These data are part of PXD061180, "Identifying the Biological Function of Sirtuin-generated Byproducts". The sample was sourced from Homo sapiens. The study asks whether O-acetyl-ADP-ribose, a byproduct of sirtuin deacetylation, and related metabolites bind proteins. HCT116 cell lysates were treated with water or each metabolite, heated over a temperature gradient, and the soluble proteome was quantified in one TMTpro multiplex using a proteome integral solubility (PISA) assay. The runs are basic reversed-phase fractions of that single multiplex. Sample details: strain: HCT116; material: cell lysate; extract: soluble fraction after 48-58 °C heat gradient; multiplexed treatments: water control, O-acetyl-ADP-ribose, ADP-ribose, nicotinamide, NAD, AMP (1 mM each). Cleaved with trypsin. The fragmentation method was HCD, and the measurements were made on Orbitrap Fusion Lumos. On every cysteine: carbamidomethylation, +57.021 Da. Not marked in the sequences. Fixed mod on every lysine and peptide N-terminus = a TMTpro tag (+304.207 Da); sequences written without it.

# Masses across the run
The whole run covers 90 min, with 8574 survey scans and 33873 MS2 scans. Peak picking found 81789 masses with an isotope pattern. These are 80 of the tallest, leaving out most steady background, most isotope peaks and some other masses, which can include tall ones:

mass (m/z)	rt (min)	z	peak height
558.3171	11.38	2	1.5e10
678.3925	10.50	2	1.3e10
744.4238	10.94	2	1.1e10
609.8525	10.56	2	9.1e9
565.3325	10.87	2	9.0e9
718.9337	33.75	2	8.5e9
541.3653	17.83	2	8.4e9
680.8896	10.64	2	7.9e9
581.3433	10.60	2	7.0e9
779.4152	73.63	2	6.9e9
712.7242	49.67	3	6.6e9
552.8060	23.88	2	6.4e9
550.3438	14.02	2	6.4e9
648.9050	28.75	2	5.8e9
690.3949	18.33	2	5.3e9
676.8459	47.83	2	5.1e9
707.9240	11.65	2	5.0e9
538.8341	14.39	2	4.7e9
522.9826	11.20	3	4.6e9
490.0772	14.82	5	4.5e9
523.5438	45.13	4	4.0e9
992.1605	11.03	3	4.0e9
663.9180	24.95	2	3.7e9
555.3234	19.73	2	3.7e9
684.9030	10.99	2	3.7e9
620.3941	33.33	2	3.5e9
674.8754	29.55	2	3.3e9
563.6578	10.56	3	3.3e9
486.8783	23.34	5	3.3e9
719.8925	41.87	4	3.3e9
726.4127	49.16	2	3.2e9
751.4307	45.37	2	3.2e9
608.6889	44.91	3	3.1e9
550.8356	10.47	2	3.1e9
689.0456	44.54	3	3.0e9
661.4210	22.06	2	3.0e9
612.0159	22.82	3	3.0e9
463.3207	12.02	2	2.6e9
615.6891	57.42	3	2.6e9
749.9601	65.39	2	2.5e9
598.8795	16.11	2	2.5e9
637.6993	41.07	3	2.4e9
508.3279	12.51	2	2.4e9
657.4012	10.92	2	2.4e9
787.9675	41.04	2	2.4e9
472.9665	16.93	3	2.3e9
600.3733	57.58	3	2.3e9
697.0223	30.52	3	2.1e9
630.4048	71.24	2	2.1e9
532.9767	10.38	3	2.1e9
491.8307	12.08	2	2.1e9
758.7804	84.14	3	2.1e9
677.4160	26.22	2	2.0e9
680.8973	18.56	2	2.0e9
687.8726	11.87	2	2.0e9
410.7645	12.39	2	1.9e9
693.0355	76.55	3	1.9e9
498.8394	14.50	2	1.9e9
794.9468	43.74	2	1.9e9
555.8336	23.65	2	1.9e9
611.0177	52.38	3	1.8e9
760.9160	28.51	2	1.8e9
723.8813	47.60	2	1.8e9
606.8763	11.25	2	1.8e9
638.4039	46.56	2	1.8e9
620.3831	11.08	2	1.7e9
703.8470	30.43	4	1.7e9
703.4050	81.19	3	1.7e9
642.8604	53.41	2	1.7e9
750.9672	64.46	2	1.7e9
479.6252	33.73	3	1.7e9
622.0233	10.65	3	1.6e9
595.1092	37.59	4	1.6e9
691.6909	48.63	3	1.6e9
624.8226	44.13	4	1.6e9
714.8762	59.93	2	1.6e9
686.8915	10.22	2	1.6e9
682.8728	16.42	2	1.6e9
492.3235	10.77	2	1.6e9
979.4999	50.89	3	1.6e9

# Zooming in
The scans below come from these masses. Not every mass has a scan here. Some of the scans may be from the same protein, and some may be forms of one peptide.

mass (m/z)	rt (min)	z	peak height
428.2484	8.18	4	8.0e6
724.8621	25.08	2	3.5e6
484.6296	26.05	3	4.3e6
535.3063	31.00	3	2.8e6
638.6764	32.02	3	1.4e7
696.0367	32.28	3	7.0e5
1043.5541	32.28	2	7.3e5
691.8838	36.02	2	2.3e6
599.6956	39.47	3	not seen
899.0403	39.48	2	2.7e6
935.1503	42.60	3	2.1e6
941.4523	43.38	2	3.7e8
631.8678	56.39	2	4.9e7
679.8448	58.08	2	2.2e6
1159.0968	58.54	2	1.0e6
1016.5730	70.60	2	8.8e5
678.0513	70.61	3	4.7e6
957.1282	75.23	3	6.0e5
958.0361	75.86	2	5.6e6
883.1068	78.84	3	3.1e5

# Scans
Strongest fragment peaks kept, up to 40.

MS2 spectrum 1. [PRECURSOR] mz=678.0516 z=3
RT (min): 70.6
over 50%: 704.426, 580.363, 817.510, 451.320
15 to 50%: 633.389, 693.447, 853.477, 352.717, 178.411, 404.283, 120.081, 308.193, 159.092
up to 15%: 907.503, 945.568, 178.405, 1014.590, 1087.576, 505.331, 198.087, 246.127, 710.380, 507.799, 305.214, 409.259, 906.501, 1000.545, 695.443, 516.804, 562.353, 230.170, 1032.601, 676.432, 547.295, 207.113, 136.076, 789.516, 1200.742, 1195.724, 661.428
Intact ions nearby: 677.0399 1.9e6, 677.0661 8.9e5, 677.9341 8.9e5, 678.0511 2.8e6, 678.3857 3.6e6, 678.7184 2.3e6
Plausible peptides:
#1 VTQAIQSFCLEK 0.99
From: Double-strand break repair protein MRE11 (MRE11, P49959)
Assignments: b4 704.426 | y2 580.363 | b5 817.510 | y1 451.320 | b3 633.389 | y3 693.447 | y4 853.477 | b1 404.283 | Imm-F 120.081 | b6 945.568 | b7-18 1014.590 | y6 1087.576 | b2 505.331 | tag ion 305.214 | y5 1000.545 | y2-18 562.353 | b7 1032.601 | a4 676.432 | a5 789.516

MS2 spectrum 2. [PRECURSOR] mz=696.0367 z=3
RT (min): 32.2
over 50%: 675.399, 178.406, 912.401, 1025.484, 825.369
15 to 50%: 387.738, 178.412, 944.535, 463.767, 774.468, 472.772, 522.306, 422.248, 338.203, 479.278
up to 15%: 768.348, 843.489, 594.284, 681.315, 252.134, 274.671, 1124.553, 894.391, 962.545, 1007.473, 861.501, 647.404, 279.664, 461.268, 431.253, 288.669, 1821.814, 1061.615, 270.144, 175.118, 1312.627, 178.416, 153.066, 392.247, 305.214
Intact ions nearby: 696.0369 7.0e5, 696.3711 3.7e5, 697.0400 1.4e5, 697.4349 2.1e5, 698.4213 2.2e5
Plausible peptides:
#1 SSPVVSTVLSGSSGSSSTR 0.99
From: Protein transport protein Sec24B (SEC24B, O95487)
Assignments: b4 675.399 | y10 912.401 | y11 1025.484 | y9 825.369 | b7-18 944.535 | b5 774.468 | b2 479.278 | y8 768.348 | b6-18 843.489 | y6 594.284 | y7 681.315 | y12 1124.553 | y10-18 894.391 | b7 962.545 | y11-18 1007.473 | b6 861.501 | a4 647.404 | b2-18 461.268 | b8 1061.615 | y1 175.118 | y14 1312.627 | b1 392.247 | tag ion 305.214

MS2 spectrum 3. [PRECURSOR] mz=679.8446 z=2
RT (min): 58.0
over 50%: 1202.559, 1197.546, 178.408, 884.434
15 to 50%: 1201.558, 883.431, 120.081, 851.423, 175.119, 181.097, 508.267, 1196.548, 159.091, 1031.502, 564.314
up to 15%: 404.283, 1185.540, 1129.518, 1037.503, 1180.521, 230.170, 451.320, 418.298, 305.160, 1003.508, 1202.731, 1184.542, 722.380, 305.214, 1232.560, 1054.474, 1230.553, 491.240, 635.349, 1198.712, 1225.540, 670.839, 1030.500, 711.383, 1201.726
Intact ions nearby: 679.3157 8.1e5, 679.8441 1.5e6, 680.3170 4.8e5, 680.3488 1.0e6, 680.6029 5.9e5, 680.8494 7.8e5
Plausible peptides:
#1 GSWSEWFR 0.98
From: Thiosulfate sulfurtransferase (TST, Q16762)
Assignments: Imm-F 120.081 | b5 851.423 | y1 175.119 | y3 508.267 | Imm-W 159.091 | b6 1037.503 | y2-17 305.160 | b4 722.380 | tag ion 305.214 | y3-17 491.240 | b3 635.349 | precursor-18^2 670.839

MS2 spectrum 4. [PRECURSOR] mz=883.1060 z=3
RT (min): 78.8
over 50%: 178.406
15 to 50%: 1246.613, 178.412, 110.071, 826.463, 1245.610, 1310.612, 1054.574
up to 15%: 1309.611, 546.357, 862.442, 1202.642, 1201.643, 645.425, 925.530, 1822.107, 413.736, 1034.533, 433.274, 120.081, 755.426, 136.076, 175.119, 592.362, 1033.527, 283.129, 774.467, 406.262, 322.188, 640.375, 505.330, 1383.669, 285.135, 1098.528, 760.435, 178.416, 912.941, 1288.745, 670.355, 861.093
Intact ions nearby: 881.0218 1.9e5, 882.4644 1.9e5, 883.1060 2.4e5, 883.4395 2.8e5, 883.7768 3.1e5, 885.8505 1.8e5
Plausible peptides:
#1 TVSYAVEFHPDTGDIIM(ox)EFR 0.99
From: Protein arginine N-methyltransferase 7 (PRMT7, Q9NVM4)
Assignments: Imm-H 110.071 | b5 826.463 | y11-64 1245.610 | y11 M+1 1310.612 | b7 1054.574 | y11 1309.611 | b8 M+1 1202.642 | b8 1201.643 | b6 925.530 | y9-64 M+1 1034.533 | Imm-F 120.081 | b4 755.426 | Imm-Y 136.076 | y1 175.119 | b3 592.362 | y9-64 1033.527 | b1 406.262 | y2 322.188 | b2 505.330 | y6-64 760.435

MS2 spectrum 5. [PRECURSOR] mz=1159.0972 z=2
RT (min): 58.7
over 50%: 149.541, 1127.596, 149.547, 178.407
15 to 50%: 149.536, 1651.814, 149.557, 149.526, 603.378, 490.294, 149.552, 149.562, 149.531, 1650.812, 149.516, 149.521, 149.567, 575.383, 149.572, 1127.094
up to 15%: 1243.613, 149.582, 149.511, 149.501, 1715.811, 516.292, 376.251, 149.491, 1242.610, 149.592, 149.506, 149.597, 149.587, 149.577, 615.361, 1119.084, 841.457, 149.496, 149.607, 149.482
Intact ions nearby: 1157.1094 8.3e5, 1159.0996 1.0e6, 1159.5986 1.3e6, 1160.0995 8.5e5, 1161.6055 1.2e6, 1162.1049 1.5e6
Plausible peptides:
#1 ANIPIM(ox)DTGENPEVPFPR 0.90
From: V-type proton ATPase 116 kDa subunit a 1 (ATP6V0A1, Q93050)
Assignments: y15-64 M+1 1651.814 | b3 603.378 | b2 490.294 | y15-64 1650.812 | a3 575.383 | precursor-64^2 1127.094 | y11 M+1 1243.613 | y4 516.292 | b1 376.251 | y11 1242.610 | y5 615.361 | y7 841.457

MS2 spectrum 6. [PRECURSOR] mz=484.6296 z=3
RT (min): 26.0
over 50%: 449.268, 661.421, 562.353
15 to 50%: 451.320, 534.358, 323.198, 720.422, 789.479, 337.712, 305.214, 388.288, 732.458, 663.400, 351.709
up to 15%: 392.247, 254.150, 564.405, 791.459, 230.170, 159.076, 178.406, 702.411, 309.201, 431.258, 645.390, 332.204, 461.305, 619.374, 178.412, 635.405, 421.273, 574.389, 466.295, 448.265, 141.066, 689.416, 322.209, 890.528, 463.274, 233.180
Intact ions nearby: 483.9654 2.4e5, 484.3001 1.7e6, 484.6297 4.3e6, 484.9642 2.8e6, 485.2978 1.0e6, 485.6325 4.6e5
Plausible peptides:
#1 SLGTQP(ox)PK 0.35
#2 SLGTQPP(ox)K 0.35
#3 SGLTQP(ox)PK 0.10
From: Nucleolar and coiled-body phosphoprotein 1 (NOLC1, Q14978), if the peptide is right
Assignments (first sequence): y3 661.421 | b3 562.353 | y1 451.320 | a3 534.358 | y4 789.479 | tag ion 305.214 | b4 663.400 | b1 392.247 | b5 791.459 | int. GT 159.076 | b4-18 645.390 | a4 635.405 | int. GT-18 141.066 | y5 890.528

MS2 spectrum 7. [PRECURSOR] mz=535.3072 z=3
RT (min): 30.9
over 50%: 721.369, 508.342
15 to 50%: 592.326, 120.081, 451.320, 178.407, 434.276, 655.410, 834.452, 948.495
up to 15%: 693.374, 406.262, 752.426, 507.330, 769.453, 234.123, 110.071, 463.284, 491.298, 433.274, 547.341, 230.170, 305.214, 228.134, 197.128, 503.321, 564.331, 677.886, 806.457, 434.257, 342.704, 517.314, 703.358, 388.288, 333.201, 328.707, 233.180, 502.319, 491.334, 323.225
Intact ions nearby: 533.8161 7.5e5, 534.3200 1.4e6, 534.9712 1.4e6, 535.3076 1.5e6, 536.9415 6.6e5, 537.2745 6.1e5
Plausible peptides:
#1 TGEEINFGK isolated at M+1 0.99
From: Double-strand break repair protein MRE11 (MRE11, P49959)
Assignments: b4 721.369 | y2 508.342 | b3 592.326 | Imm-F 120.081 | y1 451.320 | y3 655.410 | b5 834.452 | b6 948.495 | a4 693.374 | b1 406.262 | y4-17 752.426 | y4 769.453 | b2 463.284 | tag ion 305.214 | int. IN 228.134 | a3 564.331 | a5 806.457 | b4-18 703.358

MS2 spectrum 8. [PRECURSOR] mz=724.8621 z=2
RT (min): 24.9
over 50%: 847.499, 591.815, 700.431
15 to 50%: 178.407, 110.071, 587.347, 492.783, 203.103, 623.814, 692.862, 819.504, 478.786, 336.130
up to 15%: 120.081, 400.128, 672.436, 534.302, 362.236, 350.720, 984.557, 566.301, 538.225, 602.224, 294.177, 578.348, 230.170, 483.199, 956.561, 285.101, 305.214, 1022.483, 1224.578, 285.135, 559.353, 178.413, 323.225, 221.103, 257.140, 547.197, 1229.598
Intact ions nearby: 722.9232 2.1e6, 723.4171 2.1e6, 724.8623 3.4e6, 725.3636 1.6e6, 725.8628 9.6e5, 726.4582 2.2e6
Plausible peptides:
#1 GPQLFHM(ox)DPS 0.99
From: Proteasome subunit alpha type-5 (PSMA5, P28066)
Assignments: b5 847.499 | b4 700.431 | Imm-H 110.071 | b3 587.347 | b6^2 492.783 | y2 203.103 | b8^2 623.814 | precursor-64^2 692.862 | a5 819.504 | Imm-F 120.081 | int. HM(ox)D 400.128 | a4 672.436 | b1 362.236 | b6 984.557 | b7^2 566.301 | y5-64 538.225 | y5 602.224 | a6 956.561 | int. HM(ox) 285.101 | tag ion 305.214 | int. FH 285.135 | a3 559.353 | int. FH-28 257.140 | int. FHM(ox)D 547.197 | b8-17 1229.598

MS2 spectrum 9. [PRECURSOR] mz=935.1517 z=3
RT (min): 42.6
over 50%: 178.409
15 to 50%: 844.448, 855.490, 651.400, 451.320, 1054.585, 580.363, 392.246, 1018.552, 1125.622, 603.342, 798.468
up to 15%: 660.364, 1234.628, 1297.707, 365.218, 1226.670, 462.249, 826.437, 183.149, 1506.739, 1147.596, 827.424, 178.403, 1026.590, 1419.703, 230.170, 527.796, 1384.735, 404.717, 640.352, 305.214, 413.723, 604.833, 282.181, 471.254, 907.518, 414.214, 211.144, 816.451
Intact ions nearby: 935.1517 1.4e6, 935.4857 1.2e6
Plausible peptides:
#1 SPNGPSPIATASGQSEYGFAEK 0.99
From: Bridge-like lipid transfer protein family member 3B (BLTP3B, A0JNW5)
Assignments: b6 844.448 | y5 855.490 | y3 651.400 | y1 451.320 | b8 1054.585 | y2 580.363 | b1 392.246 | y6 1018.552 | b9 1125.622 | b3 603.342 | y4 798.468 | b4 660.364 | y8 1234.628 | b11 1297.707 | b10 1226.670 | b6-18 826.437 | int. PI-28 183.149 | y11 1506.739 | y7 1147.596 | b6-17 827.424 | a8 1026.590 | y10 1419.703 | b12 1384.735 | tag ion 305.214 | int. PIA 282.181 | int. PI 211.144 | a6 816.451

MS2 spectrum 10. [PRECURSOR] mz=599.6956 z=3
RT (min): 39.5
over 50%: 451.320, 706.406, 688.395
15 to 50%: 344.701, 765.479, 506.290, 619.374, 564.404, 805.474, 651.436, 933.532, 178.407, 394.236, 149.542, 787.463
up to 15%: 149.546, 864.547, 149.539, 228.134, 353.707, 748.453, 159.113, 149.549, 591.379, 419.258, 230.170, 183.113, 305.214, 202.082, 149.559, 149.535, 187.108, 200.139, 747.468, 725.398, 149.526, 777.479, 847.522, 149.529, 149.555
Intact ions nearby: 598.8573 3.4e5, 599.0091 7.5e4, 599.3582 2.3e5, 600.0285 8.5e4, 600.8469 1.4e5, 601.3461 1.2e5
Plausible peptides:
#1 GGSISVQVNSIK 0.99
From: Nucleolar and coiled-body phosphoprotein 1 (NOLC1, Q14978)
Assignments: y1 451.320 | b5 706.406 | b5-18 688.395 | y4 765.479 | b3 506.290 | b4 619.374 | y2 564.404 | b6 805.474 | y3 651.436 | b7 933.532 | b6-18 787.463 | y5 864.547 | int. VQ 228.134 | y4-17 748.453 | int. SV-28 159.113 | a4 591.379 | b2 419.258 | tag ion 305.214 | int. NS 202.082 | int. SV 187.108 | int. VQ-28 200.139 | y4-18 747.468 | a6 777.479 | y5-17 847.522

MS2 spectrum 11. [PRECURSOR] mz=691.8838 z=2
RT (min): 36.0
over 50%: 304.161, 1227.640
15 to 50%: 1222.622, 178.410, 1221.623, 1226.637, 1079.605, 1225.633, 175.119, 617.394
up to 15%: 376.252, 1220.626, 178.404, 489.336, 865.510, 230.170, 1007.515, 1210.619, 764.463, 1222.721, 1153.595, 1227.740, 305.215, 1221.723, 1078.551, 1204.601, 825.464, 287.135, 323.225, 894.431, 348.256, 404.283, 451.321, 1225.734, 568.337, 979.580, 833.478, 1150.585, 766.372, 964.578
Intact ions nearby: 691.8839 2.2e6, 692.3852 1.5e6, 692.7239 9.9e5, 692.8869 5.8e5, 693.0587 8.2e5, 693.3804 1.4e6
Plausible peptides:
#1 ALQFTVDER 0.99
From: Bridge-like lipid transfer protein family member 3B (BLTP3B, A0JNW5)
Assignments: y2 304.161 | b7 1079.605 | y1 175.119 | b3 617.394 | b1 376.252 | b2 489.336 | b5 865.510 | y8 1007.515 | b4 764.463 | tag ion 305.215 | y2-17 287.135 | y7 894.431 | a1 348.256 | y6 766.372 | b6 964.578

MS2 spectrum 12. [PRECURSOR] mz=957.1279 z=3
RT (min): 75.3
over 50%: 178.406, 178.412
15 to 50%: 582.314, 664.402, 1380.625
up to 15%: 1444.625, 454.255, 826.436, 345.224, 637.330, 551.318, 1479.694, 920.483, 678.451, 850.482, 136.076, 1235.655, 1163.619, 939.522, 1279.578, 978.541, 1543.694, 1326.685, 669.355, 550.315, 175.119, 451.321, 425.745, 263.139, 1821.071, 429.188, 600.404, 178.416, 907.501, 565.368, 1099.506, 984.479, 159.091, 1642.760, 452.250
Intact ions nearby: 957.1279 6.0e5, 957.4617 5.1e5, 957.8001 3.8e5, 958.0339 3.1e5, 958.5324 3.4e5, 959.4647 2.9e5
Plausible peptides:
#1 M(ox)VIWGANAYVTDEDSM(ox)IYEGIR 0.99
From: Serine hydrolase BPHL (BPHL, Q86WA6)
Assignments: b3 664.402 | y12-64 1380.625 | y12 1444.625 | y3 345.224 | y5 637.330 | b2 551.318 | y13-64 1479.694 | y8-64 920.483 | b4 850.482 | Imm-Y 136.076 | b8 1163.619 | y11-64 1279.578 | b6 978.541 | y13 1543.694 | b9 1326.685 | y1 175.119 | int. WGAN 429.188 | b3-64 600.404 | b5 907.501 | y9 1099.506 | y8 984.479 | Imm-W 159.091 | y14-64 1642.760 | b1 452.250

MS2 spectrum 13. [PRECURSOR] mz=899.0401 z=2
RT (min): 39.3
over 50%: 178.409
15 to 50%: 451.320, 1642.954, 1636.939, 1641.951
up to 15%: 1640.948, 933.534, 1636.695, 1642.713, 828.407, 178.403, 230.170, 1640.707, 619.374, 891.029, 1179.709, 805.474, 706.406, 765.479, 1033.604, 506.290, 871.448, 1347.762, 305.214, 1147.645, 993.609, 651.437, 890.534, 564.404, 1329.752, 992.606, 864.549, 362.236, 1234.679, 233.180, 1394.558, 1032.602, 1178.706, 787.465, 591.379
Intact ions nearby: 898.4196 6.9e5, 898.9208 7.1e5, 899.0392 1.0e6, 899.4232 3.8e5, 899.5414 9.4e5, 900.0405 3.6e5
Same neutral mass as scan 10, at another charge and at about the same time. Shared peaks include that scan's b5, b6, b7, y1, y2, y3, y4 and y5.
Plausible peptides:
#1 GGSISVQVNSIK 0.99
From: Nucleolar and coiled-body phosphoprotein 1 (NOLC1, Q14978)
Assignments: y1 451.320 | b7 933.534 | b4 619.374 | precursor-17^2 M+1 891.029 | b6 805.474 | b5 706.406 | y4 765.479 | b3 506.290 | tag ion 305.214 | y6 M+1 993.609 | y3 651.437 | precursor-17^2 890.534 | y2 564.404 | y6 992.606 | y5 864.549 | b1 362.236 | b8 1032.602 | y8 1178.706 | b6-18 787.465 | a4 591.379

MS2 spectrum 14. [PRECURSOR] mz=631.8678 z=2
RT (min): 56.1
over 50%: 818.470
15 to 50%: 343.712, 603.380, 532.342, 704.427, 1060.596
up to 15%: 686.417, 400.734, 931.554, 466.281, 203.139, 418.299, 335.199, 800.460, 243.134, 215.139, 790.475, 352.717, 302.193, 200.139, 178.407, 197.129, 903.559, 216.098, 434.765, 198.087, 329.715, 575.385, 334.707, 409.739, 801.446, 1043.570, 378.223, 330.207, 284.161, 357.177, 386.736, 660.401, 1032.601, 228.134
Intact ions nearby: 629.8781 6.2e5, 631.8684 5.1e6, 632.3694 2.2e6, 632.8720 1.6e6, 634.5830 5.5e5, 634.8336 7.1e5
Plausible peptides:
#1 LNATNIELA 0.99
From: Proteasome subunit alpha type-5 (PSMA5, P28066)
Assignments: b5 818.470 | b3 603.380 | b2 532.342 | b4 704.427 | b7 1060.596 | b4-18 686.417 | b6 931.554 | y2 203.139 | b1 418.299 | b5-18 800.460 | int. IE 243.134 | int. IE-28 215.139 | a5 790.475 | int. NI-28 200.139 | a6 903.559 | int. TN 216.098 | int. TN-18 198.087 | a3 575.385 | b5-17 801.446 | b7-17 1043.570 | int. NIE 357.177 | a7 1032.601 | int. NI 228.134

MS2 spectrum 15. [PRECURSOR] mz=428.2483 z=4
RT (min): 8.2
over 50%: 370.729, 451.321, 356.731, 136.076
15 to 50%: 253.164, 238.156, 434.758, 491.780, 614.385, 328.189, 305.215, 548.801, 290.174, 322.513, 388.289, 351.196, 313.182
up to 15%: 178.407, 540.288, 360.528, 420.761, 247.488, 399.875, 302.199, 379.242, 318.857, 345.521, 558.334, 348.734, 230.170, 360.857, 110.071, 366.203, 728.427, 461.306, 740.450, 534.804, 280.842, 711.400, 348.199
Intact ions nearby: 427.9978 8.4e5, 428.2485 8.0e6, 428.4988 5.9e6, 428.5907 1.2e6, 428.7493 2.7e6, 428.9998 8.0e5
Plausible peptides: not identified

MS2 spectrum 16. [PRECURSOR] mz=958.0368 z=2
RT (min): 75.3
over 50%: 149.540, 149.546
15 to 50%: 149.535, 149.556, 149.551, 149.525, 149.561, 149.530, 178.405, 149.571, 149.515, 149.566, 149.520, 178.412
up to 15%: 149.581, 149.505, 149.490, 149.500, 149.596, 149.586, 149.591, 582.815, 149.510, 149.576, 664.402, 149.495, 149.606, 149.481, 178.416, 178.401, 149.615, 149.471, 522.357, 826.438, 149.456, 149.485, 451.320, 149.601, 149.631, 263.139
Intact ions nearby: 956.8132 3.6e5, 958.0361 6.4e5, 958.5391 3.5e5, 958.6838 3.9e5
Plausible peptides:
#1 IGCAMSGLIADAK 0.35
From: Proteasome subunit alpha type-5 (PSMA5, P28066), if the peptide is right
Assignments: y2 522.357 | y1 451.320

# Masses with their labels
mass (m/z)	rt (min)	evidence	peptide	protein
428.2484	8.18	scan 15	no label	-
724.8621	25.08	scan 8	GPQLFHM(ox)DPS	PSMA5
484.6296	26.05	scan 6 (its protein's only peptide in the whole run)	SLGTQP(ox)PK (only a guess)	NOLC1, if the peptide is right (rests on one peptide)
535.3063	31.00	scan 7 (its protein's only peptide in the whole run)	TGEEINFGK isolated at M+1	MRE11 (rests on one peptide)
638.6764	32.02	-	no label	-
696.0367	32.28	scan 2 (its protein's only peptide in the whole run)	SSPVVSTVLSGSSGSSSTR	SEC24B (rests on one peptide)
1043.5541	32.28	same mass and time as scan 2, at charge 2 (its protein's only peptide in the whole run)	SSPVVSTVLSGSSGSSSTR	SEC24B (rests on one peptide)
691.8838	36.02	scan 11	ALQFTVDER	BLTP3B
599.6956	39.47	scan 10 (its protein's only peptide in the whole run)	GGSISVQVNSIK	NOLC1 (rests on one peptide)
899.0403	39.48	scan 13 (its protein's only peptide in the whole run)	GGSISVQVNSIK	NOLC1 (rests on one peptide)
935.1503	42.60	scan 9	SPNGPSPIATASGQSEYGFAEK	BLTP3B
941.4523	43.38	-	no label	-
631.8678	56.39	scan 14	LNATNIELA	PSMA5
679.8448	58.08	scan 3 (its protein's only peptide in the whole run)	GSWSEWFR	TST (rests on one peptide)
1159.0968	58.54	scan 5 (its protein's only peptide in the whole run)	ANIPIM(ox)DTGENPEVPFPR	ATP6V0A1 (rests on one peptide)
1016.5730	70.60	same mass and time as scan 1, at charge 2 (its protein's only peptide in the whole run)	VTQAIQSFCLEK	MRE11 (rests on one peptide)
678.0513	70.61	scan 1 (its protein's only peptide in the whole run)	VTQAIQSFCLEK	MRE11 (rests on one peptide)
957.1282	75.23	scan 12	M(ox)VIWGANAYVTDEDSM(ox)IYEGIR	BPHL
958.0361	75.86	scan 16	IGCAMSGLIADAK (only a guess)	PSMA5, if the peptide is right
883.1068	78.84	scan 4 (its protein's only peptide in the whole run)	TVSYAVEFHPDTGDIIM(ox)EFR	PRMT7 (rests on one peptide)

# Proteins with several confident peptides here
- Scans 1 and 7: 2 peptides of Double-strand break repair protein MRE11 (MRE11, P49959). These scans cover residues 328-339 and 408-416 of its 708 residues.
- Scans 8 and 14: 2 peptides of Proteasome subunit alpha type-5 (PSMA5, P28066). These scans cover residues 150-159 and 210-218 of its 241 residues. Scan 16 may belong here too.
- Scans 9 and 11: 2 peptides of Bridge-like lipid transfer protein family member 3B (BLTP3B, A0JNW5). These scans cover residues 99-120 and 528-536 of its 1464 residues.